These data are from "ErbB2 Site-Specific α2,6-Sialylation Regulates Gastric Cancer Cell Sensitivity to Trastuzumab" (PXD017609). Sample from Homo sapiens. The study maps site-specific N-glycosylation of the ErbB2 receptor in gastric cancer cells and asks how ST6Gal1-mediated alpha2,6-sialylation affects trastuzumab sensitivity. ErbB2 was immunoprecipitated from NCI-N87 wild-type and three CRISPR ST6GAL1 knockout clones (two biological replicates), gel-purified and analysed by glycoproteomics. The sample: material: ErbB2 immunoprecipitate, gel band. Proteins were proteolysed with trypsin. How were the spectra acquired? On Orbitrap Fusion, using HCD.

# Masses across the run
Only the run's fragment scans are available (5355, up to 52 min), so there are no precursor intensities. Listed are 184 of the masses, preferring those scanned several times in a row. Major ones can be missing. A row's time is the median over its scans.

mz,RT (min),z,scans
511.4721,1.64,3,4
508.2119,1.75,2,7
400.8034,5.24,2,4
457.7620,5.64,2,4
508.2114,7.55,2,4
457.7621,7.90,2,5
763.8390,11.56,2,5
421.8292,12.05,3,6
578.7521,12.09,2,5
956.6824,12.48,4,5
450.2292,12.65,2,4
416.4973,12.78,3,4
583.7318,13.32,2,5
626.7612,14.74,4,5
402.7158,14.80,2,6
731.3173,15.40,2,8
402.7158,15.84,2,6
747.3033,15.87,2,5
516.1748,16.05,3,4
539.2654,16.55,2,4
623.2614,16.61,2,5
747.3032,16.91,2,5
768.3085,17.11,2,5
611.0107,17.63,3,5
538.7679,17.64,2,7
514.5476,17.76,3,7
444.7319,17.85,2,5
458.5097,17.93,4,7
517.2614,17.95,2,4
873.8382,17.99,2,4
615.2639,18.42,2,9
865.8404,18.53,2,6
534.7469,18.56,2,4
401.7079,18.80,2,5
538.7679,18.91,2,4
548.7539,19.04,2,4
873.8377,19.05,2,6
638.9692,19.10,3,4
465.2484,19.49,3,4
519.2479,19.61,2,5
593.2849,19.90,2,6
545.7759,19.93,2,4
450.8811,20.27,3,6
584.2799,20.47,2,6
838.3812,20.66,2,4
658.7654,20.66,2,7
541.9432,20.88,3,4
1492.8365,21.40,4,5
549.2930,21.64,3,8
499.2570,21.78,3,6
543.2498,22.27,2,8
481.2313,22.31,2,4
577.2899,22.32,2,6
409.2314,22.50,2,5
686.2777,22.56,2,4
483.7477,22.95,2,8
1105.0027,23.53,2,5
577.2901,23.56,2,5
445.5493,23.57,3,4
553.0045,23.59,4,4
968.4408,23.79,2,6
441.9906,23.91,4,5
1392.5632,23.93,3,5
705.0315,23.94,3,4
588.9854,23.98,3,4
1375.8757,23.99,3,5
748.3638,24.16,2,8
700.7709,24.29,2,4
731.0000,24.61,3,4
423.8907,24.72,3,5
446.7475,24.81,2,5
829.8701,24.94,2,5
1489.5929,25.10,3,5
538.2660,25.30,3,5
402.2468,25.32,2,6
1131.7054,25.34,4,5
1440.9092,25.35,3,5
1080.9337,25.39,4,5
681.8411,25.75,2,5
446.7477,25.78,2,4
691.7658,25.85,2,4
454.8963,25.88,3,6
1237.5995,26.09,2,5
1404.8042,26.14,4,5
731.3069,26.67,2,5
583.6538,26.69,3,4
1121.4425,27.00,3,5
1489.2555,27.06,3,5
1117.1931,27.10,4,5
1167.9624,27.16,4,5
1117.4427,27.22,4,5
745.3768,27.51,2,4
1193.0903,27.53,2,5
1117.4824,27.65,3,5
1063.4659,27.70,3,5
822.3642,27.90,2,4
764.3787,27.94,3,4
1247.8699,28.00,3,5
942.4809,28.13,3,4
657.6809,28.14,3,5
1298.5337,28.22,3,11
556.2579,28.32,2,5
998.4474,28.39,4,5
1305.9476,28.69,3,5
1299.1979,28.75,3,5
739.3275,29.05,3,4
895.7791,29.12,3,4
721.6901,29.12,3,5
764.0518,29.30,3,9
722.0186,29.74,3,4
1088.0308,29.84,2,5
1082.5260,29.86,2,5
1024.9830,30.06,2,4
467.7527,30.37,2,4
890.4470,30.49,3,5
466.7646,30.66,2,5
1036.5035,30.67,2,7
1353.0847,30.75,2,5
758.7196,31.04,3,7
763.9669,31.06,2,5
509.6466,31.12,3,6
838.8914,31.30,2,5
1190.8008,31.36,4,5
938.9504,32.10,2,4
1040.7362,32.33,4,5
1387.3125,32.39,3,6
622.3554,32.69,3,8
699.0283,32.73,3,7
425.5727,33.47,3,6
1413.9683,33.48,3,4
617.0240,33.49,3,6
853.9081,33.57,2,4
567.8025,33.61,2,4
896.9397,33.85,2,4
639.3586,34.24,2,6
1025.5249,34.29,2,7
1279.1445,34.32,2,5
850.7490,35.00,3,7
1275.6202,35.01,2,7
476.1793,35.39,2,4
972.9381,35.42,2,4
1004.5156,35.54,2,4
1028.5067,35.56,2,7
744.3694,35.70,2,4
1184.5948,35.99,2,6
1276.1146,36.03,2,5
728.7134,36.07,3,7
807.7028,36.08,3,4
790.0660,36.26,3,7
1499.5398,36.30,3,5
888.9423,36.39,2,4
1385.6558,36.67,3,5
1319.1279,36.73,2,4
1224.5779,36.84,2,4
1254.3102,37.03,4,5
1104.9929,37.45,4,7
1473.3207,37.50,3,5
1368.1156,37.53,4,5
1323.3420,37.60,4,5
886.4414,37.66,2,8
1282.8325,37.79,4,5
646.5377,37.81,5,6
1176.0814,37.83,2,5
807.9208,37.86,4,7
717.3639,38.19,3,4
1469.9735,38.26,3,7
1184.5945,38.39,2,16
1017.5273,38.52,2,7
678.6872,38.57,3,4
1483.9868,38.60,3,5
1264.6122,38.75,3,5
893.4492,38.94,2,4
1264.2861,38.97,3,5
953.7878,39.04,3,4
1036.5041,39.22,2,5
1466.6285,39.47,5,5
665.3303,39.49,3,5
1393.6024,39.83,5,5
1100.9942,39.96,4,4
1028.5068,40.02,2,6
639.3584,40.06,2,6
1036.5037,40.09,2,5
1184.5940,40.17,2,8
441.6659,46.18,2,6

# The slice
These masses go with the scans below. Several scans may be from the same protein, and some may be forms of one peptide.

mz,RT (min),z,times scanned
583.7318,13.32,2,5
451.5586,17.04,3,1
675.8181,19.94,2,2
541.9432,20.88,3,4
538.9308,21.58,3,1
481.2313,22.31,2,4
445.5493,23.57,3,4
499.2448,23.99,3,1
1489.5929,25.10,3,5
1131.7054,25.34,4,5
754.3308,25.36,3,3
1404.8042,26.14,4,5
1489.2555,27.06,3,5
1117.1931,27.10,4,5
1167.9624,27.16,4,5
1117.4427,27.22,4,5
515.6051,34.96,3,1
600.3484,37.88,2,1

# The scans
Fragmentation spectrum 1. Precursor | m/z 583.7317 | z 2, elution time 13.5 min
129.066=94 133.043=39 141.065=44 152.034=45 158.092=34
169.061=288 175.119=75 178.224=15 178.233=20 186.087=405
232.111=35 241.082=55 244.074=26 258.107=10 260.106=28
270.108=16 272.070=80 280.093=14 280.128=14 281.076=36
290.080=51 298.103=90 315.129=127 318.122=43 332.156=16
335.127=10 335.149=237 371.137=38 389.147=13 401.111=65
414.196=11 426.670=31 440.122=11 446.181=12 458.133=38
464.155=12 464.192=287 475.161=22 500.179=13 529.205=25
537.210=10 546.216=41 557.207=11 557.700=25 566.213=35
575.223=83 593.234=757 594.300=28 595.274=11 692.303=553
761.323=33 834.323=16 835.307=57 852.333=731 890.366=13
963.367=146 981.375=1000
Fragment matches: 175.119 [y1+ +R], 335.149 [y2+ +C(cam)], 464.192 [y3+ +E], 593.234 [y4+ +E], 692.303 [y5+ +V], 852.333 [y6+ +C(cam)], 426.670 [y6++], 981.375 [y7+ +E], 186.087 [b2+ +GQ], 315.129 [b3+ +E], 475.161 [b4+ +C(cam)], 318.122 [y2-NH3+], 446.181 [y3-H2O+], 834.323 [y6-H2O+], 835.307 [y6-NH3+], 963.367 [y7-H2O+], 546.216 [y8-H2O++], 169.061 [b2-NH3+], 298.103 [b3-NH3+], 458.133 [b4-NH3+], 557.207 [b5-NH3+], 158.092 [a2+], 575.223 [precursor-NH3++], 232.111 [C(cam)V-CO internal], 258.107 [QE internal], 260.106 [C(cam)V internal], 272.070 [EC(cam)-H2O internal], 290.080 [EC(cam) internal], 371.137 [EC(cam)V-H2O internal], 389.147 [EC(cam)V internal], 133.043 [C(cam) immonium]
Candidate: GQEC(cam)VEEC(cam)R
Assignment confidence: firm, 99%

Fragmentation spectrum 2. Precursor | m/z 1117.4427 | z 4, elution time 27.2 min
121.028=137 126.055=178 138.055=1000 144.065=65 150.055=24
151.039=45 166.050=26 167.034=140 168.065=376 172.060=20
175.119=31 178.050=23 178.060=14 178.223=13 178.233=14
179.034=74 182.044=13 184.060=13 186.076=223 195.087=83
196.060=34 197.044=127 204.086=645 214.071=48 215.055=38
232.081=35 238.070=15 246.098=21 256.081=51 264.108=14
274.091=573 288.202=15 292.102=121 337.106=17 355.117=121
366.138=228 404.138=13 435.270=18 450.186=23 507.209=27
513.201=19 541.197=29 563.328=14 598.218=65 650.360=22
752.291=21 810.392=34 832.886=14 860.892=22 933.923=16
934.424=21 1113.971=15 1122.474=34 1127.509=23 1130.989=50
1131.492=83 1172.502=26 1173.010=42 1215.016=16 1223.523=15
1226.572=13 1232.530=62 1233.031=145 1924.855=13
Fragment matches: 175.119 [y1+ +R], 288.202 [y2+ +L], 435.270 [y3+ +F], 563.328 [y4+ +Q], 650.360 [y5+ +S], 810.392 [y6+ +C(cam)], 860.892 [y15++], 195.087 [b2+ +GH], 355.117 [b3+ +C(cam)], 178.060 [b3++], 541.197 [b4+ +W], 598.218 [b5+ +G], 752.291 [b7+ +PG], 337.106 [b3-H2O+], 513.201 [a4+], 138.055 [oxonium HexNAc fragment], 144.065 [oxonium HexNAc fragment], 168.065 [oxonium HexNAc-2H2O], 186.076 [oxonium HexNAc-H2O], 204.086 [oxonium HexNAc], 274.091 [oxonium NeuAc-H2O], 292.102 [oxonium NeuAc], 366.138 [oxonium HexHexNAc], 1130.989 [Y0++], 1232.530 [Y1++], 404.138 [C(cam)WG internal], 1131.492 [Y0++ iso1], 1233.031 [Y1++ iso1]
Candidate: GHC(cam)WGPGPTQC(cam)VN(HexNAc4Hex5NeuAc2)C(cam)SQFLR with an M+1 precursor
Assignment confidence: good, 90%

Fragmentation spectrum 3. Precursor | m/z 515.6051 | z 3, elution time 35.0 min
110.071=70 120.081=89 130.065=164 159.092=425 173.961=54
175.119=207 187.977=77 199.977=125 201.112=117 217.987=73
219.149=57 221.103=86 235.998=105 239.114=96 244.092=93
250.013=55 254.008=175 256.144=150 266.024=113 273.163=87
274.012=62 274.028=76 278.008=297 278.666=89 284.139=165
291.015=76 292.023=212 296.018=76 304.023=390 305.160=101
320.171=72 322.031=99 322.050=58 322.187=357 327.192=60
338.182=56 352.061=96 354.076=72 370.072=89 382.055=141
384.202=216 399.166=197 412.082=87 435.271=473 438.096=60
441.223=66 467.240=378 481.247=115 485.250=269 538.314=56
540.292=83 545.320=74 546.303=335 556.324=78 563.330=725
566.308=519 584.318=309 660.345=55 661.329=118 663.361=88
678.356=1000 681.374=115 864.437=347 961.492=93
Fragment matches: 175.119 [y1+ +R], 322.187 [y2+ +F], 435.271 [y3+ +L], 563.330 [y4+ +Q], 678.356 [y5+ +D], 864.437 [y6+ +W], 961.492 [y7+ +P], 481.247 [y7++], 384.202 [b3+ +FVH], 485.250 [b4+ +T], 584.318 [b5+ +V], 681.374 [b6+ +P], 305.160 [y2-NH3+], 545.320 [y4-H2O+], 546.303 [y4-NH3+], 660.345 [y5-H2O+], 661.329 [y5-NH3+], 467.240 [b4-H2O+], 566.308 [b5-H2O+], 663.361 [b6-H2O+], 219.149 [a2+], 556.324 [a5+], 221.103 [HT-H2O internal], 239.114 [HT internal], 244.092 [DQ internal], 256.144 [PW-CO internal], 284.139 [PW internal], 320.171 [VHT-H2O internal], 338.182 [VHT internal], 399.166 [PWD internal], 110.071 [H immonium], 120.081 [F immonium], 159.092 [W immonium]
Candidate: FVHTVPWDQLFR
Assignment confidence: firm, 99%

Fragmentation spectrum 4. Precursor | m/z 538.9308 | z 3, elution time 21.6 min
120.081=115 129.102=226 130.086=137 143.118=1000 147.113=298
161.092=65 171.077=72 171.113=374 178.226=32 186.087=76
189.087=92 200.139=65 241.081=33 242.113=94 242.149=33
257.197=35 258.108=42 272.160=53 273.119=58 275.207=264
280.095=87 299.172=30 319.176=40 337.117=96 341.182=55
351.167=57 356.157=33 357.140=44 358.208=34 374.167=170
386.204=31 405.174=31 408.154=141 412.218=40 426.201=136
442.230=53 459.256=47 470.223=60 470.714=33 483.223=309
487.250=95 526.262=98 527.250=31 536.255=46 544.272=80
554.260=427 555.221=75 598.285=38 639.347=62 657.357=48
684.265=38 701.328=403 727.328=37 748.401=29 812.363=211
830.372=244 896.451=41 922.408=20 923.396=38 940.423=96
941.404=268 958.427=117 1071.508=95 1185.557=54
Fragment matches: 147.113 [y1+ +K], 275.207 [y2+ +K], 426.201 [y3+ +C(triox)], 483.223 [y4+ +G], 242.113 [y4++], 554.260 [y5+ +A], 701.328 [y6+ +F], 351.167 [y6++], 830.372 [y7+ +E], 958.427 [y8+ +Q], 1071.508 [y9+ +I], 536.255 [y9++], 1185.557 [y10+ +N], 171.113 [b2+ +AV], 272.160 [b3+ +T], 544.272 [b6+ +SAN], 657.357 [b7+ +I], 129.102 [y1-H2O+], 130.086 [y1-NH3+], 257.197 [y2-H2O+], 812.363 [y7-H2O+], 940.423 [y8-H2O+], 941.404 [y8-NH3+], 470.714 [y8-H2O++], 341.182 [b4-H2O+], 412.218 [b5-H2O+], 526.262 [b6-H2O+], 527.250 [b6-NH3+], 639.347 [b7-H2O+], 896.451 [b9-H2O+], 143.118 [a2+], 161.092 [TS-CO internal], 171.077 [TS-H2O internal], 186.087 [AN internal], 189.087 [TS internal], 242.149 [IQ internal], 258.108 [QE internal], 273.119 [SAN internal], 280.095 [C(triox)K internal], 299.172 [ANI internal], 337.117 [GC(triox)K internal], 374.167 [TSAN internal], 386.204 [SANI internal], 405.174 [QEF internal], 408.154 [AGC(triox)K internal], 120.081 [F immonium]
Candidate: AVTSANIQEFAGC(triox)KK
Assignment confidence: good, 85%
Also possible: none of these (speculative, 15%)

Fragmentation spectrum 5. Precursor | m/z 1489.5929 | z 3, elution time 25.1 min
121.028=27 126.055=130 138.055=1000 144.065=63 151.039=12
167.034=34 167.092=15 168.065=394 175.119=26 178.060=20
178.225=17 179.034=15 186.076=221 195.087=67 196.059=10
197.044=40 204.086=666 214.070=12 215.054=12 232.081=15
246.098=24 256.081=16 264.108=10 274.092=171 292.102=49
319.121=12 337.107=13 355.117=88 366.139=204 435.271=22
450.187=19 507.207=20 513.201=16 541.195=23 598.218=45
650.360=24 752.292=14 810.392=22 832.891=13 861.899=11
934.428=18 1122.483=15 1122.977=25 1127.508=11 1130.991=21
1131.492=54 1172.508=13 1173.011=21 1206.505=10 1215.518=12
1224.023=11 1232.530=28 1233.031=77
Fragment matches: 175.119 [y1+ +R], 435.271 [y3+ +FL], 650.360 [y5+ +SQ], 810.392 [y6+ +C(cam)], 195.087 [b2+ +GH], 355.117 [b3+ +C(cam)], 178.060 [b3++], 541.195 [b4+ +W], 598.218 [b5+ +G], 752.292 [b7+ +PG], 337.107 [b3-H2O+], 167.092 [a2+], 513.201 [a4+], 138.055 [oxonium HexNAc fragment], 144.065 [oxonium HexNAc fragment], 168.065 [oxonium HexNAc-2H2O], 186.076 [oxonium HexNAc-H2O], 204.086 [oxonium HexNAc], 274.092 [oxonium NeuAc-H2O], 292.102 [oxonium NeuAc], 366.139 [oxonium HexHexNAc], 1130.991 [Y0++], 1232.530 [Y1++], 1131.492 [Y0++ iso1], 1233.031 [Y1++ iso1]
Candidate: GHC(cam)WGPGPTQC(cam)VN(HexNAc4Hex5NeuAc2)C(cam)SQFLR with an M+1 precursor
Assignment confidence: good, 90%

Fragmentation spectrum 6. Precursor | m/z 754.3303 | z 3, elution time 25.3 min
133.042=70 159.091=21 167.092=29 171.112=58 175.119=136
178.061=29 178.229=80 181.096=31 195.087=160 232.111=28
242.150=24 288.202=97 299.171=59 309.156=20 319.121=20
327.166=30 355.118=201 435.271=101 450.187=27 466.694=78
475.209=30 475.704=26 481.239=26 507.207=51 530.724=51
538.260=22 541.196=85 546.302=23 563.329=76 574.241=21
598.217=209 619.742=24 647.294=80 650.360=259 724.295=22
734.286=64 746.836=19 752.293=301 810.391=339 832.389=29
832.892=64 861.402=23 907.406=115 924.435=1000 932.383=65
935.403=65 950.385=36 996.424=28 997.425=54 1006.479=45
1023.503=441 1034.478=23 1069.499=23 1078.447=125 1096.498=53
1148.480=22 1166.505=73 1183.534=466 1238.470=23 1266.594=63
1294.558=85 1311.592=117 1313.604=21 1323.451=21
Fragment matches: 175.119 [y1+ +R], 288.202 [y2+ +L], 435.271 [y3+ +F], 563.329 [y4+ +Q], 650.360 [y5+ +S], 810.391 [y6+ +C(cam)], 924.435 [y7+ +N], 1023.503 [y8+ +V], 1183.534 [y9+ +C(cam)], 1311.592 [y10+ +Q], 832.389 [y14++], 195.087 [b2+ +GH], 355.118 [b3+ +C(cam)], 178.061 [b3++], 541.196 [b4+ +W], 598.217 [b5+ +G], 752.293 [b7+ +PG], 950.385 [b9+ +PT], 475.704 [b9++], 1078.447 [b10+ +Q], 1238.470 [b11+ +C(cam)], 619.742 [b11++], 546.302 [y4-NH3+], 907.406 [y7-NH3+], 1006.479 [y8-NH3+], 1166.505 [y9-NH3+], 1294.558 [y10-NH3+], 647.294 [y10-H2O++], 746.836 [y12-NH3++], 734.286 [b7-H2O+], 932.383 [b9-H2O+], 466.694 [b9-H2O++], 530.724 [b10-H2O++], 167.092 [a2+], 724.295 [a7+], 309.156 [GPGP internal], 327.166 [PTQ internal], 481.239 [PGPTQ internal], 133.042 [C(cam) immonium], 159.091 [W immonium]
Candidate: GHC(cam)WGPGPTQC(cam)VNC(cam)SQFLR
Assignment confidence: firm, 99%

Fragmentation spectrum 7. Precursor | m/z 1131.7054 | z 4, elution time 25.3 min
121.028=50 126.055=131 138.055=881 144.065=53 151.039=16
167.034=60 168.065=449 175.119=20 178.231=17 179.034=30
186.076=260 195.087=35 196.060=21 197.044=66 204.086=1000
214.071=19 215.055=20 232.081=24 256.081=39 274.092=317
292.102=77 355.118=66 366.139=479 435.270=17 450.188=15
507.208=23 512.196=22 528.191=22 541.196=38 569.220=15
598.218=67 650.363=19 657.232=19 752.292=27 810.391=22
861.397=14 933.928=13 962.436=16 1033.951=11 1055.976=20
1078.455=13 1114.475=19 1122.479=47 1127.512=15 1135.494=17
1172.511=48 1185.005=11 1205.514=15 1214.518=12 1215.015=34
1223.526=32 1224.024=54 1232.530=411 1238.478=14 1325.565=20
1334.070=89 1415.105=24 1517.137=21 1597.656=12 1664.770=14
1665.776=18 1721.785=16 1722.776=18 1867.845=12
Fragment matches: 175.119 [y1+ +R], 435.270 [y3+ +FL], 650.363 [y5+ +SQ], 810.391 [y6+ +C(cam)], 1033.951 [y17++], 195.087 [b2+ +GH], 355.118 [b3+ +C(cam)], 541.196 [b4+ +W], 598.218 [b5+ +G], 752.292 [b7+ +PG], 1078.455 [b10+ +PTQ], 1238.478 [b11+ +C(cam)], 138.055 [oxonium HexNAc fragment], 144.065 [oxonium HexNAc fragment], 168.065 [oxonium HexNAc-2H2O], 186.076 [oxonium HexNAc-H2O], 204.086 [oxonium HexNAc], 274.092 [oxonium NeuAc-H2O], 292.102 [oxonium NeuAc], 366.139 [oxonium HexHexNAc], 512.196 [oxonium HexHexNAcFuc], 528.191 [oxonium Hex2HexNAc], 657.232 [oxonium HexHexNAcNeuAc], 1232.530 [Y1++], 1334.070 [Y2++], 1415.105 [Y3++]
Candidate: GHC(cam)WGPGPTQC(cam)VN(HexNAc5Hex5Fuc1NeuAc1)C(cam)SQFLR
Assignment confidence: good, 90%

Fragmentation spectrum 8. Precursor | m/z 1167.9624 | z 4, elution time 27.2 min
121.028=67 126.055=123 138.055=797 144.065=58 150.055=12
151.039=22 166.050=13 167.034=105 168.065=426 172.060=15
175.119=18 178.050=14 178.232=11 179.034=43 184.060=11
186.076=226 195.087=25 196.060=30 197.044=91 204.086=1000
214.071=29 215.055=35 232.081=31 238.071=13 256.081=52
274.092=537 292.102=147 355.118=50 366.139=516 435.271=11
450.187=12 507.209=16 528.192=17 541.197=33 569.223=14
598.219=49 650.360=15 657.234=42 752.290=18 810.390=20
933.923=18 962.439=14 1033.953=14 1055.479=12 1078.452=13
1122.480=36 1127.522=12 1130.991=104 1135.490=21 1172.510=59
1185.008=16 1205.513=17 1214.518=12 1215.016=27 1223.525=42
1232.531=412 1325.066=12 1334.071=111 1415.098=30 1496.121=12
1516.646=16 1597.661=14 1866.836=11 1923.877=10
Fragment matches: 175.119 [y1+ +R], 435.271 [y3+ +FL], 650.360 [y5+ +SQ], 810.390 [y6+ +C(cam)], 1033.953 [y17++], 195.087 [b2+ +GH], 355.118 [b3+ +C(cam)], 541.197 [b4+ +W], 598.219 [b5+ +G], 752.290 [b7+ +PG], 1078.452 [b10+ +PTQ], 138.055 [oxonium HexNAc fragment], 144.065 [oxonium HexNAc fragment], 168.065 [oxonium HexNAc-2H2O], 186.076 [oxonium HexNAc-H2O], 204.086 [oxonium HexNAc], 274.092 [oxonium NeuAc-H2O], 292.102 [oxonium NeuAc], 366.139 [oxonium HexHexNAc], 528.192 [oxonium Hex2HexNAc], 657.234 [oxonium HexHexNAcNeuAc], 1130.991 [Y0++], 1232.531 [Y1++], 1334.071 [Y2++], 1415.098 [Y3++], 1496.121 [Y4++]
Candidate: GHC(cam)WGPGPTQC(cam)VN(HexNAc5Hex5NeuAc2)C(cam)SQFLR
Assignment confidence: good, 90%

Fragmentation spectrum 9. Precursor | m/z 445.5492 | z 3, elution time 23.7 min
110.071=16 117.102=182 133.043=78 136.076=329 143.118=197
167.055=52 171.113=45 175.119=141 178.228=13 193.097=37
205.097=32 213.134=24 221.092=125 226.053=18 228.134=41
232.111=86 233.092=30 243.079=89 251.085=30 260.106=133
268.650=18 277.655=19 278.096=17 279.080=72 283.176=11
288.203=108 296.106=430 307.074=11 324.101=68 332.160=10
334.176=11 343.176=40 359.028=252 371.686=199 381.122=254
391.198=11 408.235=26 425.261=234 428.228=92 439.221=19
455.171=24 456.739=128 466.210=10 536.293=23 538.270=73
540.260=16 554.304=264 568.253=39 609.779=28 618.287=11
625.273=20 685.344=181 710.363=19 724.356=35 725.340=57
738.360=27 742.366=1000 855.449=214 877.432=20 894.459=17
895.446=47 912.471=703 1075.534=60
Fragment matches: 175.119 [y1+ +R], 288.203 [y2+ +L], 425.261 [y3+ +H], 213.134 [y3++], 554.304 [y4+ +E], 277.655 [y4++], 685.344 [y5+ +M], 343.176 [y5++], 742.366 [y6+ +G], 371.686 [y6++], 855.449 [y7+ +L], 428.228 [y7++], 912.471 [y8+ +G], 456.739 [y8++], 1075.534 [y9+ +Y], 538.270 [y9++], 618.287 [y10++ +C(cam)], 260.106 [b2+ +VC(cam)], 408.235 [y3-NH3+], 536.293 [y4-H2O+], 268.650 [y4-H2O++], 724.356 [y6-H2O+], 725.340 [y6-NH3+], 894.459 [y8-H2O+], 895.446 [y8-NH3+], 609.779 [y10-NH3++], 232.111 [a2+], 143.118 [GL-CO internal], 171.113 [GL internal], 193.097 [YG-CO internal], 221.092 [YG internal], 228.134 [GLG internal], 296.106 [C(cam)Y-CO internal], 324.101 [C(cam)Y internal], 334.176 [YGL internal], 381.122 [C(cam)YG internal], 391.198 [YGLG internal], 455.171 [GMEH internal], 110.071 [H immonium], 133.043 [C(cam) immonium], 136.076 [Y immonium]
Candidate: VC(cam)YGLGMEHLR
Assignment confidence: firm, 99%

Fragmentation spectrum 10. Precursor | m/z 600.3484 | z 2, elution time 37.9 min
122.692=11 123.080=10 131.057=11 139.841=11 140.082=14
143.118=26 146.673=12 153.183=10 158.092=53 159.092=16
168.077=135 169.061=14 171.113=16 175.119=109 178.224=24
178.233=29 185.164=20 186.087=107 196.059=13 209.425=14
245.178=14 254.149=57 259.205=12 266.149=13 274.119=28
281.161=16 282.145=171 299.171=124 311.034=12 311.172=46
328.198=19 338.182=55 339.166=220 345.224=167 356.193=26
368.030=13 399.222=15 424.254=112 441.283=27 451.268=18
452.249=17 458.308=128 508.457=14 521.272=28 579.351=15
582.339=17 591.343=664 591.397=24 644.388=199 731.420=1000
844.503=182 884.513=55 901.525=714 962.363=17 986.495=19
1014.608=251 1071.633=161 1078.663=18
Fragment matches: 175.119 [y1+ +R], 345.224 [y3+ +GL], 458.308 [y4+ +L], 644.388 [y5+ +W], 731.420 [y6+ +S], 844.503 [y7+ +I], 901.525 [y8+ +G], 451.268 [y8++], 1014.608 [y9+ +L], 1071.633 [y10+ +G], 186.087 [b2+ +QG], 299.171 [b3+ +L], 356.193 [b4+ +G], 328.198 [y3-NH3+], 441.283 [y4-NH3+], 168.077 [b2-H2O+], 169.061 [b2-NH3+], 281.161 [b3-H2O+], 282.145 [b3-NH3+], 338.182 [b4-H2O+], 339.166 [b4-NH3+], 452.249 [b5-NH3+], 158.092 [a2+], 591.343 [precursor-H2O++], 143.118 [GL-CO internal], 171.113 [GL internal], 274.119 [SW internal], 159.092 [W immonium]
Candidate: QGLGISWLGLR
Assignment confidence: firm, 99%

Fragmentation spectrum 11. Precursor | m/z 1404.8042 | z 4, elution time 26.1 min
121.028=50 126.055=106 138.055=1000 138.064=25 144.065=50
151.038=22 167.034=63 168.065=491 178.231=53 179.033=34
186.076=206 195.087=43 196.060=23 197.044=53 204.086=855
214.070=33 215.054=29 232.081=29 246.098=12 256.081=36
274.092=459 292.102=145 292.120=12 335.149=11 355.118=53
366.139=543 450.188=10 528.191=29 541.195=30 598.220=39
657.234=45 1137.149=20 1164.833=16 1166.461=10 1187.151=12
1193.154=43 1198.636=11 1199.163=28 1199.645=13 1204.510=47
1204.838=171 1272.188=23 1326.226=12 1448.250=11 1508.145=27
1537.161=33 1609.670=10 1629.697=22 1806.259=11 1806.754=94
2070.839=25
Fragment matches: 335.149 [y2+ +C(cam)R], 1166.461 [y9+], 195.087 [b2+ +GH], 355.118 [b3+ +C(cam)], 541.195 [b4+ +W], 598.220 [b5+ +G], 138.055 [oxonium HexNAc fragment], 144.065 [oxonium HexNAc fragment], 168.065 [oxonium HexNAc-2H2O], 186.076 [oxonium HexNAc-H2O], 204.086 [oxonium HexNAc], 274.092 [oxonium NeuAc-H2O], 292.102 [oxonium NeuAc], 366.139 [oxonium HexHexNAc], 528.191 [oxonium Hex2HexNAc], 657.234 [oxonium HexHexNAcNeuAc], 1204.510 [Y1+++], 1272.188 [Y2+++], 1326.226 [Y3+++], 1806.259 [Y1++], 1204.838 [Y1+++ iso1]
Candidate: GHC(cam)WGPGPTQC(cam)VNC(cam)SQFLRGQEC(cam)VEEC(cam)R plus an N-glycan near 2206 Da; its composition is open, taking the precursor as the M+2 isotope peak
Assignment confidence: good, 90%

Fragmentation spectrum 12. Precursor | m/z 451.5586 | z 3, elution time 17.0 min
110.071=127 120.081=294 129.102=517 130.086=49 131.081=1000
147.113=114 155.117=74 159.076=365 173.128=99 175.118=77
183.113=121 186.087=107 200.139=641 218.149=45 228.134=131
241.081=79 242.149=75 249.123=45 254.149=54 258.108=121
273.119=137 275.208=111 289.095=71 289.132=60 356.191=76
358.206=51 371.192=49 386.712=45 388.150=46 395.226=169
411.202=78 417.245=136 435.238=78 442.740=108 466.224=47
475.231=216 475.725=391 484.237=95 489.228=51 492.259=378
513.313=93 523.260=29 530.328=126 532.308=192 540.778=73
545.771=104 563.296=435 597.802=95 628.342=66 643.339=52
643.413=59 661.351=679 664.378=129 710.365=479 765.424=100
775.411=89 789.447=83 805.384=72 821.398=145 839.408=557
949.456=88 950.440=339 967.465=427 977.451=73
Fragment matches: 147.113 [y1+ +K], 275.208 [y2+ +K], 435.238 [y3+ +C(cam)], 492.259 [y4+ +G], 563.296 [y5+ +A], 710.365 [y6+ +F], 839.408 [y7+ +E], 967.465 [y8+ +Q], 484.237 [y8++], 540.778 [y9++ +I], 597.802 [y10++ +N], 159.076 [b2+ +SA], 273.119 [b3+ +N], 129.102 [y1-H2O+], 130.086 [y1-NH3+], 475.231 [y4-NH3+], 821.398 [y7-H2O+], 411.202 [y7-H2O++], 949.456 [y8-H2O+], 950.440 [y8-NH3+], 475.725 [y8-NH3++], 131.081 [a2+], 186.087 [AN internal], 200.139 [NI-CO internal], 228.134 [NI internal], 242.149 [IQ internal], 258.108 [QE internal], 289.095 [AGC(cam) internal], 289.132 [C(cam)K internal], 356.191 [NIQ internal], 371.192 [IQE internal], 120.081 [F immonium]
Candidate: SANIQEFAGC(cam)KK
Assignment confidence: firm, 99%

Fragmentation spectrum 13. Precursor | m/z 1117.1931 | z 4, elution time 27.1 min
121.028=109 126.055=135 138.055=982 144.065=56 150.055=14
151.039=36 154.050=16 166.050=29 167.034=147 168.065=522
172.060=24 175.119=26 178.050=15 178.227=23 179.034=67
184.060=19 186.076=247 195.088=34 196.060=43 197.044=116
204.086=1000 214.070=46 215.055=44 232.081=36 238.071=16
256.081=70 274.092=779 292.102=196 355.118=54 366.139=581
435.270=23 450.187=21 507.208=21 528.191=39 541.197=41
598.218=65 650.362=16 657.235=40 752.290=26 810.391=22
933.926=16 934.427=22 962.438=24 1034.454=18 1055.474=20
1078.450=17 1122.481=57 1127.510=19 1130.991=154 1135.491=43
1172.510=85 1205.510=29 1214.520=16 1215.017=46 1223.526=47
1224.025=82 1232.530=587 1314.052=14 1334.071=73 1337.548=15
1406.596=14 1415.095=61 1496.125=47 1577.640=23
Fragment matches: 175.119 [y1+ +R], 435.270 [y3+ +FL], 650.362 [y5+ +SQ], 810.391 [y6+ +C(cam)], 195.088 [b2+ +GH], 355.118 [b3+ +C(cam)], 541.197 [b4+ +W], 598.218 [b5+ +G], 752.290 [b7+ +PG], 1078.450 [b10+ +PTQ], 1337.548 [b12+ +C(cam)V], 138.055 [oxonium HexNAc fragment], 144.065 [oxonium HexNAc fragment], 168.065 [oxonium HexNAc-2H2O], 186.076 [oxonium HexNAc-H2O], 204.086 [oxonium HexNAc], 274.092 [oxonium NeuAc-H2O], 292.102 [oxonium NeuAc], 366.139 [oxonium HexHexNAc], 528.191 [oxonium Hex2HexNAc], 657.235 [oxonium HexHexNAcNeuAc], 1130.991 [Y0++], 1232.530 [Y1++], 1334.071 [Y2++], 1415.095 [Y3++], 1496.125 [Y4++]
Candidate: GHC(cam)WGPGPTQC(cam)VN(HexNAc4Hex5NeuAc2)C(cam)SQFLR
Assignment confidence: good, 90%

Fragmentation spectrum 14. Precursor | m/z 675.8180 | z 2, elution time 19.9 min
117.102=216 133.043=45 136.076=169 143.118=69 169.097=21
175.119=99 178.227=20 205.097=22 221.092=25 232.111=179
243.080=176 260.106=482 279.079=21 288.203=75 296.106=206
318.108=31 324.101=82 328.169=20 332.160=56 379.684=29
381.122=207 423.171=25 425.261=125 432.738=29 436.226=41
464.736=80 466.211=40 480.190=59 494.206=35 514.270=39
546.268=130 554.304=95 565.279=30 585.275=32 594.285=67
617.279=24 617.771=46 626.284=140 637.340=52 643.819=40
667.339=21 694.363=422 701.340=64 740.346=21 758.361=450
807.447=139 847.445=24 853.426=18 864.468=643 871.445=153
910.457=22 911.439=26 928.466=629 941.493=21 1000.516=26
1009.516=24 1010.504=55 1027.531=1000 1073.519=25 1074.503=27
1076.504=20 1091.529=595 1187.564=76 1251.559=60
Compared with scan 9, this peptide measures about 16.00 Da heavier. Shared peaks include that scan's b2+, y1+, y2+, y3+ and y4+. Shifted by that mass, divided by the ion's charge: scan 9's y5+ to 701.340, y6+ to 758.361, y6++ to 379.684, y7+ to 871.445, y7++ to 436.226.
Fragment matches: 175.119 [y1+ +R], 288.203 [y2+ +L], 425.261 [y3+ +H], 554.304 [y4+ +E], 701.340 [y5+ +M(ox)], 758.361 [y6+ +G], 379.684 [y6++], 871.445 [y7+ +L], 436.226 [y7++], 928.466 [y8+ +G], 464.736 [y8++], 1091.529 [y9+ +Y], 546.268 [y9++], 1251.559 [y10+ +C(cam)], 626.284 [y10++], 260.106 [b2+ +VC(cam)], 423.171 [b3+ +Y], 480.190 [b4+ +G], 637.340 [y5-CH4SO+], 694.363 [y6-CH4SO+], 740.346 [y6-H2O+], 807.447 [y7-CH4SO+], 864.468 [y8-CH4SO+], 910.457 [y8-H2O+], 911.439 [y8-NH3+], 432.738 [y8-CH4SO++], 1027.531 [y9-CH4SO+], 1073.519 [y9-H2O+], 1074.503 [y9-NH3+], 514.270 [y9-CH4SO++], 1187.564 [y10-CH4SO+], 594.285 [y10-CH4SO++], 617.279 [y10-H2O++], 617.771 [y10-NH3++], 232.111 [a2+], 643.819 [precursor-CH4SO++], 221.092 [YG internal], 296.106 [C(cam)Y-CO internal], 324.101 [C(cam)Y internal], 381.122 [C(cam)YG internal], 494.206 [C(cam)YGL internal], 133.043 [C(cam) immonium], 136.076 [Y immonium]
Candidate: VC(cam)YGLGM(ox)EHLR
Assignment confidence: firm, 99%

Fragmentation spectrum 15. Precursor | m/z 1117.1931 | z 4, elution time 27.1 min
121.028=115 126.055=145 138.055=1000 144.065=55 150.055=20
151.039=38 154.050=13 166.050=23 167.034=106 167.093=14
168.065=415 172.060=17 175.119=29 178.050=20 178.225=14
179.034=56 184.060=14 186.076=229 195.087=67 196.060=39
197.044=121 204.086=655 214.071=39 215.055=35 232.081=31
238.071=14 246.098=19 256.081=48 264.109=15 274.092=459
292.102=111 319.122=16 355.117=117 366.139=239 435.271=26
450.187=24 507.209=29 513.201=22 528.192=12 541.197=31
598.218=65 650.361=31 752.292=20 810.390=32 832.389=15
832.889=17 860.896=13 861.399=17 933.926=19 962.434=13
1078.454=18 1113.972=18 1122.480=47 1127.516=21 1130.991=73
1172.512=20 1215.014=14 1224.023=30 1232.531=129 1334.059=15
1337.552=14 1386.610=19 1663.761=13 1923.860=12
Fragment matches: 175.119 [y1+ +R], 435.271 [y3+ +FL], 650.361 [y5+ +SQ], 810.390 [y6+ +C(cam)], 1663.761 [y14+], 832.389 [y14++], 860.896 [y15++ +G], 195.087 [b2+ +GH], 355.117 [b3+ +C(cam)], 541.197 [b4+ +W], 598.218 [b5+ +G], 752.292 [b7+ +PG], 1078.454 [b10+ +PTQ], 1337.552 [b12+ +C(cam)V], 167.093 [a2+], 513.201 [a4+], 138.055 [oxonium HexNAc fragment], 144.065 [oxonium HexNAc fragment], 168.065 [oxonium HexNAc-2H2O], 186.076 [oxonium HexNAc-H2O], 204.086 [oxonium HexNAc], 274.092 [oxonium NeuAc-H2O], 292.102 [oxonium NeuAc], 366.139 [oxonium HexHexNAc], 528.192 [oxonium Hex2HexNAc], 1130.991 [Y0++], 1232.531 [Y1++], 1334.059 [Y2++], 832.889 [y14++ iso1], 861.399 [y15++ iso1]
Candidate: GHC(cam)WGPGPTQC(cam)VN(HexNAc4Hex5NeuAc2)C(cam)SQFLR
Assignment confidence: good, 90%

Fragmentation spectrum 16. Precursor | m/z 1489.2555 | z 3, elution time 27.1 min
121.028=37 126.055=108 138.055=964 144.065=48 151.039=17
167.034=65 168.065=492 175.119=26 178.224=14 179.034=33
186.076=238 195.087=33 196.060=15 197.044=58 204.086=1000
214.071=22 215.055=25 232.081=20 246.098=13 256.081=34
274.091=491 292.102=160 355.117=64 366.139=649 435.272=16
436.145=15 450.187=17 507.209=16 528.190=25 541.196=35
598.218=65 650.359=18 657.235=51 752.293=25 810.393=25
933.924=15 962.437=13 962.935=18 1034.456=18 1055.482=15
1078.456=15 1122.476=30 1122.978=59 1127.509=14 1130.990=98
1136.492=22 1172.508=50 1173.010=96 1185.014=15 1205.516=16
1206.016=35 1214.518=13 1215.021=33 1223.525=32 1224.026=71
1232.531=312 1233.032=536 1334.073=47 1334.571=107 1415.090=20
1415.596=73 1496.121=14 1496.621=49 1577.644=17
Fragment matches: 175.119 [y1+ +R], 435.272 [y3+ +FL], 650.359 [y5+ +SQ], 810.393 [y6+ +C(cam)], 195.087 [b2+ +GH], 355.117 [b3+ +C(cam)], 541.196 [b4+ +W], 598.218 [b5+ +G], 752.293 [b7+ +PG], 1078.456 [b10+ +PTQ], 138.055 [oxonium HexNAc fragment], 144.065 [oxonium HexNAc fragment], 168.065 [oxonium HexNAc-2H2O], 186.076 [oxonium HexNAc-H2O], 204.086 [oxonium HexNAc], 274.091 [oxonium NeuAc-H2O], 292.102 [oxonium NeuAc], 366.139 [oxonium HexHexNAc], 528.190 [oxonium Hex2HexNAc], 657.235 [oxonium HexHexNAcNeuAc], 1130.990 [Y0++], 1232.531 [Y1++], 1334.073 [Y2++], 1415.090 [Y3++], 1496.121 [Y4++], 1233.032 [Y1++ iso1], 1334.571 [Y2++ iso1], 1496.621 [Y4++ iso1]
Candidate: GHC(cam)WGPGPTQC(cam)VN(HexNAc4Hex5NeuAc2)C(cam)SQFLR
Assignment confidence: good, 90%

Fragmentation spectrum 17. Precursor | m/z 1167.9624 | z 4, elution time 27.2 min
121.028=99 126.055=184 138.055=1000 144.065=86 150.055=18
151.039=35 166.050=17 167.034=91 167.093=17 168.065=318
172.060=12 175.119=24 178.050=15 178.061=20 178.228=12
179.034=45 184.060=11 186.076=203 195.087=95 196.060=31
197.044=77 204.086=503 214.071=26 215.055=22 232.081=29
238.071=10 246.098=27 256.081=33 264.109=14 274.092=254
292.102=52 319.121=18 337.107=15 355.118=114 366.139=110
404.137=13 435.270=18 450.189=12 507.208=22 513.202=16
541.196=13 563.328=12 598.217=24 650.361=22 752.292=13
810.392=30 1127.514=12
Fragment matches: no assignments
Candidate: no confident match

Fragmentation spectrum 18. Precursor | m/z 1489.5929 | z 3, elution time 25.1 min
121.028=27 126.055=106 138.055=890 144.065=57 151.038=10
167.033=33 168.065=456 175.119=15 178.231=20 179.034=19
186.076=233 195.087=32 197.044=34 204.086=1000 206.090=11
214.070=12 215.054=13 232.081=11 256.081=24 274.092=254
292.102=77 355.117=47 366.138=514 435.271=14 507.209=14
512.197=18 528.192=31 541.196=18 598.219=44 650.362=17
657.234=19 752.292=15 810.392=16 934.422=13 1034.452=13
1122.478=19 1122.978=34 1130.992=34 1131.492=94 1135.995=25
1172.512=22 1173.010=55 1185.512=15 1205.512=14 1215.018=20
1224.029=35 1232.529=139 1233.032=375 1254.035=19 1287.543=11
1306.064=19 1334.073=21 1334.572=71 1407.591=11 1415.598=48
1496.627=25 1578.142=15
Fragment matches: 175.119 [y1+ +R], 435.271 [y3+ +FL], 650.362 [y5+ +SQ], 810.392 [y6+ +C(cam)], 195.087 [b2+ +GH], 355.117 [b3+ +C(cam)], 541.196 [b4+ +W], 598.219 [b5+ +G], 752.292 [b7+ +PG], 138.055 [oxonium HexNAc fragment], 144.065 [oxonium HexNAc fragment], 168.065 [oxonium HexNAc-2H2O], 186.076 [oxonium HexNAc-H2O], 204.086 [oxonium HexNAc], 274.092 [oxonium NeuAc-H2O], 292.102 [oxonium NeuAc], 366.138 [oxonium HexHexNAc], 512.197 [oxonium HexHexNAcFuc], 528.192 [oxonium Hex2HexNAc], 657.234 [oxonium HexHexNAcNeuAc], 1130.992 [Y0++], 1232.529 [Y1++], 1334.073 [Y2++], 1233.032 [Y1++ iso1]
Candidate: GHC(cam)WGPGPTQC(cam)VNC(cam)SQFLR plus an N-glycan near 2206 Da; its composition is open
Assignment confidence: good, 90%

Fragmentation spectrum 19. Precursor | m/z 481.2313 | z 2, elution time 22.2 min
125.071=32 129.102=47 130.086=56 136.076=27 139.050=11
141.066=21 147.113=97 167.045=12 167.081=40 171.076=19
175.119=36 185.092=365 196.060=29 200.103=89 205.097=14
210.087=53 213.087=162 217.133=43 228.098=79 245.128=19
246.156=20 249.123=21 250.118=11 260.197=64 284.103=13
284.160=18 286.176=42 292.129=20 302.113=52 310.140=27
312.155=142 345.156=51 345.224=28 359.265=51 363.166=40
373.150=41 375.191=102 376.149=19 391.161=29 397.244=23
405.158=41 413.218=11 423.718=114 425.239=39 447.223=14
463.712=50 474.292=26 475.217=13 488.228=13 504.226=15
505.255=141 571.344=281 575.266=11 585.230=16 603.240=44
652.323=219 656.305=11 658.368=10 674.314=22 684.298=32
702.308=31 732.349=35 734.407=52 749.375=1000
Fragment matches: 175.119 [y1+ +R], 246.156 [y2+ +A], 345.224 [y3+ +V], 505.255 [y4+ +C(cam)], 652.323 [y5+ +F], 749.375 [y6+ +P], 375.191 [y6++], 423.718 [y7++ +P], 213.087 [b2+ +DP], 310.140 [b3+ +P], 488.228 [y4-NH3+], 732.349 [y6-NH3+], 292.129 [b3-H2O+], 185.092 [a2+], 217.133 [PF-CO internal], 245.128 [PF internal], 405.158 [PFC(cam) internal], 504.226 [PFC(cam)V internal], 575.266 [PFC(cam)VA internal]
Candidate: DPPFC(cam)VAR
Assignment confidence: firm, 99%

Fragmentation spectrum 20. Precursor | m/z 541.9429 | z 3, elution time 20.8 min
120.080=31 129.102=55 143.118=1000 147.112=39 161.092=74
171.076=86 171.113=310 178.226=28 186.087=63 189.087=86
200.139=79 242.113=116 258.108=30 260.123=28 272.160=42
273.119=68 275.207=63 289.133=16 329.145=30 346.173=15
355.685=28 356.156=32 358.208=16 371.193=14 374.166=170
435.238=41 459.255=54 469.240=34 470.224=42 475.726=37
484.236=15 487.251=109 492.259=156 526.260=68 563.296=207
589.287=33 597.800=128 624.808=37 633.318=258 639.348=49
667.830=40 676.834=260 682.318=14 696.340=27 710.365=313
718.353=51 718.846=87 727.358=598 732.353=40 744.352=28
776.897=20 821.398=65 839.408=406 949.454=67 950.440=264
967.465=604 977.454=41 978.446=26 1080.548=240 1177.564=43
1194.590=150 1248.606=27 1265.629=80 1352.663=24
Relative to scan 4, this peptide measures about 9.04 Da heavier. Shared peaks include that scan's b2+, b3+, y1+ and y2+. Shifted by that mass, divided by the ion's charge: that scan's y3+ to 435.238, y4+ to 492.259, y5+ to 563.296, y6+ to 710.365, y6++ to 355.685.
Fragment matches: 147.112 [y1+ +K], 275.207 [y2+ +K], 435.238 [y3+ +C(cam)], 492.259 [y4+ +G], 563.296 [y5+ +A], 710.365 [y6+ +F], 355.685 [y6++], 839.408 [y7+ +E], 967.465 [y8+ +Q], 484.236 [y8++], 1080.548 [y9+ +I], 1194.590 [y10+ +N], 597.800 [y10++], 1265.629 [y11+ +A], 633.318 [y11++], 1352.663 [y12+ +S], 676.834 [y12++], 727.358 [y13++ +T], 776.897 [y14++ +V], 171.113 [b2+ +AV], 272.160 [b3+ +T], 129.102 [y1-H2O+], 821.398 [y7-H2O+], 949.454 [y8-H2O+], 950.440 [y8-NH3+], 475.726 [y8-NH3++], 1177.564 [y10-NH3+], 589.287 [y10-NH3++], 1248.606 [y11-NH3+], 624.808 [y11-NH3++], 667.830 [y12-H2O++], 718.353 [y13-H2O++], 718.846 [y13-NH3++], 526.260 [b6-H2O+], 639.348 [b7-H2O+], 143.118 [a2+], 161.092 [TS-CO internal], 171.076 [TS-H2O internal], 186.087 [AN internal], 189.087 [TS internal], 242.113 [TSA-H2O internal], 258.108 [QE internal], 260.123 [TSA internal], 273.119 [SAN internal], 289.133 [C(cam)K internal], 371.193 [IQE internal], 374.166 [TSAN internal], 120.080 [F immonium]
Candidate: AVTSANIQEFAGC(cam)KK
Assignment confidence: firm, 99%

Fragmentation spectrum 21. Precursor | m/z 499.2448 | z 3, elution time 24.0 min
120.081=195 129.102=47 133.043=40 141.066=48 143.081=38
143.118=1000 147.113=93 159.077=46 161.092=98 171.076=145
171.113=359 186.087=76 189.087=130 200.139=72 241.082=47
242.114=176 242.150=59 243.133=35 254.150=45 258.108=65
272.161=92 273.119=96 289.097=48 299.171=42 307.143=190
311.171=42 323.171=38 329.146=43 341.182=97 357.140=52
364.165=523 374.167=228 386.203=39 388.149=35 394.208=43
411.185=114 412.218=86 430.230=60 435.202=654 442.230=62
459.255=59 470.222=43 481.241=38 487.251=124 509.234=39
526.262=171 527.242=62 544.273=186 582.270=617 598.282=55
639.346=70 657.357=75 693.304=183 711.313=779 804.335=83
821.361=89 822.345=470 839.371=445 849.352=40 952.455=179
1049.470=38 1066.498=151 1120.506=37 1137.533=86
Compared with scan 20, the neutral mass is about 128.09 Da lighter. Recurring here: that scan's b2+, b3+ and y1+. Moved by the same mass: scan 20's y3+ to 307.143 (y2+ here), y4+ to 364.165 (y3+ here), y5+ to 435.202 (y4+ here), y6+ to 582.270 (y5+ here), y7+ to 711.313 (y6+ here).
Fragment matches: 147.113 [y1+ +K], 307.143 [y2+ +C(cam)], 364.165 [y3+ +G], 435.202 [y4+ +A], 582.270 [y5+ +F], 711.313 [y6+ +E], 839.371 [y7+ +Q], 952.455 [y8+ +I], 1066.498 [y9+ +N], 1137.533 [y10+ +A], 171.113 [b2+ +AV], 272.161 [b3+ +T], 430.230 [b5+ +SA], 544.273 [b6+ +N], 657.357 [b7+ +I], 129.102 [y1-H2O+], 693.304 [y6-H2O+], 821.361 [y7-H2O+], 822.345 [y7-NH3+], 411.185 [y7-H2O++], 1049.470 [y9-NH3+], 1120.506 [y10-NH3+], 254.150 [b3-H2O+], 341.182 [b4-H2O+], 412.218 [b5-H2O+], 526.262 [b6-H2O+], 527.242 [b6-NH3+], 639.346 [b7-H2O+], 143.118 [a2+], 141.066 [SA-H2O internal], 159.077 [SA internal], 161.092 [TS-CO internal], 171.076 [TS-H2O internal], 186.087 [AN internal], 189.087 [TS internal], 242.150 [IQ internal], 258.108 [QE internal], 273.119 [SAN internal], 289.097 [AGC(cam) internal], 299.171 [ANI internal], 374.167 [TSAN internal], 386.203 [SANI internal], 120.081 [F immonium], 133.043 [C(cam) immonium]
Candidate: AVTSANIQEFAGC(cam)K
Assignment confidence: firm, 99%

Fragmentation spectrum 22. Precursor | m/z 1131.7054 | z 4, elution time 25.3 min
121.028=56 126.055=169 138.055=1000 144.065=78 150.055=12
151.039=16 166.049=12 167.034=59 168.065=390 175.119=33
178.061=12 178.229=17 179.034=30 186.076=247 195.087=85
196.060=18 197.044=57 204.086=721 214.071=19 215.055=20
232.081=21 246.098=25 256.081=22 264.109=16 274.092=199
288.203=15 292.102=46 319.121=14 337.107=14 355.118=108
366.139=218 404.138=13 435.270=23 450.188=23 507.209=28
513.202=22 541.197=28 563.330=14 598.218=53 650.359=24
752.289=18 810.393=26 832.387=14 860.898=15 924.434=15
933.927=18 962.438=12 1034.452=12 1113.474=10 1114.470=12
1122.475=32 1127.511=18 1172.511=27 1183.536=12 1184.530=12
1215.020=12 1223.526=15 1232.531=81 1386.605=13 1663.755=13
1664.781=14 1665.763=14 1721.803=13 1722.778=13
Fragment matches: no assignments
Candidate: unknown

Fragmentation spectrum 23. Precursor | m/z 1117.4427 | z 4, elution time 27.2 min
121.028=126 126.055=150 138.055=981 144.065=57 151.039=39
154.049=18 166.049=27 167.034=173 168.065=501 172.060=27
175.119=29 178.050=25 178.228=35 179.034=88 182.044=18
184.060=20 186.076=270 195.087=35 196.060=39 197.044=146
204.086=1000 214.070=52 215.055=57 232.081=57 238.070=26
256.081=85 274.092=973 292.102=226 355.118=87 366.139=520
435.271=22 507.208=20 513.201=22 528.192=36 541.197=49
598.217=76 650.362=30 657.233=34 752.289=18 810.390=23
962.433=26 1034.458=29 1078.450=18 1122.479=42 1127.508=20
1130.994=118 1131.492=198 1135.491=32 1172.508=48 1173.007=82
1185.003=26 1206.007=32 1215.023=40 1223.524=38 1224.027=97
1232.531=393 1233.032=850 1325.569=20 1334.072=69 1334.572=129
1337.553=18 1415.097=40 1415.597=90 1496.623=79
Fragment matches: 175.119 [y1+ +R], 435.271 [y3+ +FL], 650.362 [y5+ +SQ], 810.390 [y6+ +C(cam)], 195.087 [b2+ +GH], 355.118 [b3+ +C(cam)], 541.197 [b4+ +W], 598.217 [b5+ +G], 752.289 [b7+ +PG], 1078.450 [b10+ +PTQ], 1337.553 [b12+ +C(cam)V], 513.201 [a4+], 138.055 [oxonium HexNAc fragment], 144.065 [oxonium HexNAc fragment], 168.065 [oxonium HexNAc-2H2O], 186.076 [oxonium HexNAc-H2O], 204.086 [oxonium HexNAc], 274.092 [oxonium NeuAc-H2O], 292.102 [oxonium NeuAc], 366.139 [oxonium HexHexNAc], 528.192 [oxonium Hex2HexNAc], 657.233 [oxonium HexHexNAcNeuAc], 1130.994 [Y0++], 1232.531 [Y1++], 1334.072 [Y2++], 1415.097 [Y3++], 1131.492 [Y0++ iso1], 1233.032 [Y1++ iso1], 1334.572 [Y2++ iso1], 1415.597 [Y3++ iso1]
Candidate: GHC(cam)WGPGPTQC(cam)VN(HexNAc4Hex5NeuAc2)C(cam)SQFLR with an M+1 precursor
Assignment confidence: good, 90%

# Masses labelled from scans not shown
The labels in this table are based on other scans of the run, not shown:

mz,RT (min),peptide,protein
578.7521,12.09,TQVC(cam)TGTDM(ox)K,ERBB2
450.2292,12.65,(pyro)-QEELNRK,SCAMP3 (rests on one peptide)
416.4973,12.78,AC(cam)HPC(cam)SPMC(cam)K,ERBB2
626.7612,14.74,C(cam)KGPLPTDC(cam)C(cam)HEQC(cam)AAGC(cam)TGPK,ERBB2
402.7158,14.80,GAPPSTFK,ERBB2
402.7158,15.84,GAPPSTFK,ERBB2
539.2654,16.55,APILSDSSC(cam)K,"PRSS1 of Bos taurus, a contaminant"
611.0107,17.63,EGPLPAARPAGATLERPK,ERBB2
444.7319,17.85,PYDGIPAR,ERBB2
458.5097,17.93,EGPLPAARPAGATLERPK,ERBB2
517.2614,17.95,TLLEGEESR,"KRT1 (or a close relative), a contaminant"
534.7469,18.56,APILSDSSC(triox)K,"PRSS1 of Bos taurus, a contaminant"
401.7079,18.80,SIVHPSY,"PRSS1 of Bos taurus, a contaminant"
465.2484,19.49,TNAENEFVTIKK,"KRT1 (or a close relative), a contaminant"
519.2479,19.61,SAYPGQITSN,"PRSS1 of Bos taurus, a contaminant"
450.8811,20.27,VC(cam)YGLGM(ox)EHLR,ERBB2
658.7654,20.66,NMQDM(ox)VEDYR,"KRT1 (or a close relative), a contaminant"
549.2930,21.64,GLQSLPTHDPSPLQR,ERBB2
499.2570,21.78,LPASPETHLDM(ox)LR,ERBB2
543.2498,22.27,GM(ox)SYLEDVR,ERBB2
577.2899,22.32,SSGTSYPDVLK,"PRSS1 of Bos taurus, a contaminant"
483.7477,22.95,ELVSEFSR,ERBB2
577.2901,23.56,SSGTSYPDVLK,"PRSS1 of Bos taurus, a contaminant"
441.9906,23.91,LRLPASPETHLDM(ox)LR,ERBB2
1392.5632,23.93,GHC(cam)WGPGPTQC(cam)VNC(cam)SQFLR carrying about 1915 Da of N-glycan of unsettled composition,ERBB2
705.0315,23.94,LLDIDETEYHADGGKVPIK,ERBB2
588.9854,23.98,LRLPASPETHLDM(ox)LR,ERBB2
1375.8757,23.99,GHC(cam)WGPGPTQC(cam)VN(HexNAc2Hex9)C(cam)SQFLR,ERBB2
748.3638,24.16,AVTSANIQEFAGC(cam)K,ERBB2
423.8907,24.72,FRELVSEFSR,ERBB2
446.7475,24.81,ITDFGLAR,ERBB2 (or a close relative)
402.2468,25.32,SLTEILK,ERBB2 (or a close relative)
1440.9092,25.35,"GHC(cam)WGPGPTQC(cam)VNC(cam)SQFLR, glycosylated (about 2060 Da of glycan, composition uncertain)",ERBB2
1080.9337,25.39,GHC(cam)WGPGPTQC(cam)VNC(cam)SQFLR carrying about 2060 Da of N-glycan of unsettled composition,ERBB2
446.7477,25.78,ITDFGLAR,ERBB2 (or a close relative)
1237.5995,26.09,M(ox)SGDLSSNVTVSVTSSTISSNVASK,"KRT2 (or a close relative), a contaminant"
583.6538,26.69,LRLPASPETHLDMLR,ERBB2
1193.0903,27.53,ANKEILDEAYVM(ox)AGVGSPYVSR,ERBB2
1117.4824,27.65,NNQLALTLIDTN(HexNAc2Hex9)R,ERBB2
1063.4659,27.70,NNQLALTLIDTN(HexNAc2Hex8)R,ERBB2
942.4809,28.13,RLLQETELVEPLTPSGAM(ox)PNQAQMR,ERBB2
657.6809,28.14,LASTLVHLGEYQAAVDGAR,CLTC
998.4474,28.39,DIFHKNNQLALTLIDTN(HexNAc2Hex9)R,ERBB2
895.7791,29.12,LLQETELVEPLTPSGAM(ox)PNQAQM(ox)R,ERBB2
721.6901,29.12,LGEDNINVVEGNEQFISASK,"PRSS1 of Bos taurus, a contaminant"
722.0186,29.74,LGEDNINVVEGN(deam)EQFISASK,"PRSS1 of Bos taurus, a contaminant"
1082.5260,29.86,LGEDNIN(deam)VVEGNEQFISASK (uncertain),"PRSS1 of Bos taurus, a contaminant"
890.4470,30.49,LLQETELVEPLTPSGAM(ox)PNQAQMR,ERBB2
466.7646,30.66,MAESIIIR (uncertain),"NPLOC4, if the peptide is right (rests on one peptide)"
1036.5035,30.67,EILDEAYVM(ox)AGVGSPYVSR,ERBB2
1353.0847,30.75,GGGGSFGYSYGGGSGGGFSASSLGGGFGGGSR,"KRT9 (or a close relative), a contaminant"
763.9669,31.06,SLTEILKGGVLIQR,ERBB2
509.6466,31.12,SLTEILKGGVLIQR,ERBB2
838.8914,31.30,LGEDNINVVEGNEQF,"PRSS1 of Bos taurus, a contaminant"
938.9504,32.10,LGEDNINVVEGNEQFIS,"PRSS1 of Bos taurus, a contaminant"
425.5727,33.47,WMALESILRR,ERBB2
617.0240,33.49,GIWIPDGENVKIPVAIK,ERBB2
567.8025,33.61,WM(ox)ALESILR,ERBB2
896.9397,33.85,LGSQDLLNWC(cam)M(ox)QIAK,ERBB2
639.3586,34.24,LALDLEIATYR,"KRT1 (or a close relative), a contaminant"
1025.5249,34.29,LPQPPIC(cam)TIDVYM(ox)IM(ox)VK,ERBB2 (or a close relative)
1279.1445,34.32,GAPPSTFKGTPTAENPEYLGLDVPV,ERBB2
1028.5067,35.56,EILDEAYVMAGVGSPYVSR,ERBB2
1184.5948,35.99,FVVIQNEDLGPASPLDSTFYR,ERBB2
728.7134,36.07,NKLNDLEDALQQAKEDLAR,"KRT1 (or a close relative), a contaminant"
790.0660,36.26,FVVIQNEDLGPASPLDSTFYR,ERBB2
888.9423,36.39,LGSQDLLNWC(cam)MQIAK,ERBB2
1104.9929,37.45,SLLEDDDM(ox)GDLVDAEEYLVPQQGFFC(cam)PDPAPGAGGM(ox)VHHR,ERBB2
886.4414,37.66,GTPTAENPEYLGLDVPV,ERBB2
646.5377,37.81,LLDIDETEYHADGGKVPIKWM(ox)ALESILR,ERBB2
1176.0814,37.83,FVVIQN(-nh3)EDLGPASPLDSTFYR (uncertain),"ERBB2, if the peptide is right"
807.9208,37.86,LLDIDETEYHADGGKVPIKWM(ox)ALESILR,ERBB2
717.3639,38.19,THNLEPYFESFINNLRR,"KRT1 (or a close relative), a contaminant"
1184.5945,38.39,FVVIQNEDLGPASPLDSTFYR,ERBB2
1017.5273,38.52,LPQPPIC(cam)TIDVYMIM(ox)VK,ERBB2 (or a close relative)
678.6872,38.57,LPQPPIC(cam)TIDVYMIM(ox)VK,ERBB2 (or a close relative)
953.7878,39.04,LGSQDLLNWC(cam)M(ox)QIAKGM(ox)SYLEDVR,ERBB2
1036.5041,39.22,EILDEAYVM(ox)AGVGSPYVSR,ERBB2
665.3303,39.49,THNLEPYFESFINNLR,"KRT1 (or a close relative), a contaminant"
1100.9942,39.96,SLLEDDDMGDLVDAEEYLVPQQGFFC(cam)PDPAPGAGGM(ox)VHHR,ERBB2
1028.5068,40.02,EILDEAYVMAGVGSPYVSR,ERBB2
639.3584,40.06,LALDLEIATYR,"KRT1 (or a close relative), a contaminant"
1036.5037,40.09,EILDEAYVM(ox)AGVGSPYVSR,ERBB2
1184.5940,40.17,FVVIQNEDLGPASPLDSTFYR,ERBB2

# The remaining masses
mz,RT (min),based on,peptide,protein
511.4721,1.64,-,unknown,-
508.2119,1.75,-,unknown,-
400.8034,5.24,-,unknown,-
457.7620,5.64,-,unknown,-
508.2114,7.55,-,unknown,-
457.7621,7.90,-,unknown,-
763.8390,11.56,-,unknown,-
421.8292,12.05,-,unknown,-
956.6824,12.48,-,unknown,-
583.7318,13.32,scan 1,GQEC(cam)VEEC(cam)R,ERBB2
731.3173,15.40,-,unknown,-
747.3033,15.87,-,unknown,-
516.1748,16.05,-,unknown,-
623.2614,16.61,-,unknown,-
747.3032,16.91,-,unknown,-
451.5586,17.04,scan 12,SANIQEFAGC(cam)KK,ERBB2
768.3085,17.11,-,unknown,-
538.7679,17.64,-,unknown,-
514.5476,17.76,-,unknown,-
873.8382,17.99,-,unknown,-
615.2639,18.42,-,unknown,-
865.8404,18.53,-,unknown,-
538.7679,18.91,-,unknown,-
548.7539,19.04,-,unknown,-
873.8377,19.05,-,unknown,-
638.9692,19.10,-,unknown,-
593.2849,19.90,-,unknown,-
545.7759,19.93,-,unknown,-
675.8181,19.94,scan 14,VC(cam)YGLGM(ox)EHLR,ERBB2
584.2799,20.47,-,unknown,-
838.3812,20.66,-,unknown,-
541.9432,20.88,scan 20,AVTSANIQEFAGC(cam)KK,ERBB2
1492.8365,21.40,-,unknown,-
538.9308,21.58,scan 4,AVTSANIQEFAGC(triox)KK,ERBB2
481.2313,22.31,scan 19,DPPFC(cam)VAR,ERBB2
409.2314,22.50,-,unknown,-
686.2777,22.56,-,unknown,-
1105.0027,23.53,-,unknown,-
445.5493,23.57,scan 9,VC(cam)YGLGMEHLR,ERBB2
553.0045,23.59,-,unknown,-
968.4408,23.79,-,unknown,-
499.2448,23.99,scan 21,AVTSANIQEFAGC(cam)K,ERBB2
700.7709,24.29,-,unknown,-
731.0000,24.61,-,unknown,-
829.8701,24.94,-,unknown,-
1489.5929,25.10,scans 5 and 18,GHC(cam)WGPGPTQC(cam)VN(HexNAc4Hex5NeuAc2)C(cam)SQFLR with an M+1 precursor,ERBB2
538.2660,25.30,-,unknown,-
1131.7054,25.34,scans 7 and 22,GHC(cam)WGPGPTQC(cam)VN(HexNAc5Hex5Fuc1NeuAc1)C(cam)SQFLR,ERBB2
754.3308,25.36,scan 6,GHC(cam)WGPGPTQC(cam)VNC(cam)SQFLR,ERBB2
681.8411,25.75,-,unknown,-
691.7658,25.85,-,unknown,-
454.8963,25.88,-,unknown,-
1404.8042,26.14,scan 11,"GHC(cam)WGPGPTQC(cam)VNC(cam)SQFLRGQEC(cam)VEEC(cam)R, glycosylated (about 2206 Da of glycan, composition uncertain), taking the precursor as the M+2 isotope peak",ERBB2
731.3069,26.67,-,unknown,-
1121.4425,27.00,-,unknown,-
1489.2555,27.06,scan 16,GHC(cam)WGPGPTQC(cam)VN(HexNAc4Hex5NeuAc2)C(cam)SQFLR,ERBB2
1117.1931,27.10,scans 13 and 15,GHC(cam)WGPGPTQC(cam)VN(HexNAc4Hex5NeuAc2)C(cam)SQFLR,ERBB2
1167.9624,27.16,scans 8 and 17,GHC(cam)WGPGPTQC(cam)VN(HexNAc5Hex5NeuAc2)C(cam)SQFLR,ERBB2
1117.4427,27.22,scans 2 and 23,GHC(cam)WGPGPTQC(cam)VN(HexNAc4Hex5NeuAc2)C(cam)SQFLR with an M+1 precursor,ERBB2
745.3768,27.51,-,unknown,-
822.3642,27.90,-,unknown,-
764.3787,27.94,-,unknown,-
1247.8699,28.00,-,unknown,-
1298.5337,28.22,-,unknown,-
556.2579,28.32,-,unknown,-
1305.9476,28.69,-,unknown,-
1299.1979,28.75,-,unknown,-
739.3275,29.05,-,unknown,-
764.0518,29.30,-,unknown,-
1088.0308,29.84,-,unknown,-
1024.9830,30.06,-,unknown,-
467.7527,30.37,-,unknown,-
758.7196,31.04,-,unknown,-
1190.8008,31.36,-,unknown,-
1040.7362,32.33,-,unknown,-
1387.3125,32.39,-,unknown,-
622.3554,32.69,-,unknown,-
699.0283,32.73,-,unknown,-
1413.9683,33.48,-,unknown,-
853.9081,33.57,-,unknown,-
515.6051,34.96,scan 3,FVHTVPWDQLFR,ERBB2
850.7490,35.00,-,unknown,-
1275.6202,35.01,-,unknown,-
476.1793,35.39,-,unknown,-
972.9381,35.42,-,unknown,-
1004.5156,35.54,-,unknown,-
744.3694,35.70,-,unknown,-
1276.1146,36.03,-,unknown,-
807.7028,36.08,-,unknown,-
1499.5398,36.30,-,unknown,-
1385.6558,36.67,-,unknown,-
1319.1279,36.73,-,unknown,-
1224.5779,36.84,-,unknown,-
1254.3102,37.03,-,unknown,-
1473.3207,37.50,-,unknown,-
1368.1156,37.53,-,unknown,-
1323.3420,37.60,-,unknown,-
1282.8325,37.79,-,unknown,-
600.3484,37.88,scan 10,QGLGISWLGLR,ERBB2
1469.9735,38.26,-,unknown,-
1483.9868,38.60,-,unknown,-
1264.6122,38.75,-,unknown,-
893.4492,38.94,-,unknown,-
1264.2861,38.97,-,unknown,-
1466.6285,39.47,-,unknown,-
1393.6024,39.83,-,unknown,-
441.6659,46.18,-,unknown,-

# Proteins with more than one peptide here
- Scans 1, 2, 3, 4, 5, 6, 7, 8, 9, 10, 11, 12, 13, 14, 15, 16, 18, 19, 20, 21 and 23: 10 peptides of Receptor tyrosine-protein kinase erbB-2 (ERBB2, P04626). These scans cover residues 341-351, 355-369, 446-456, 476-487, 518-545 and 592-599 of its 1255 residues.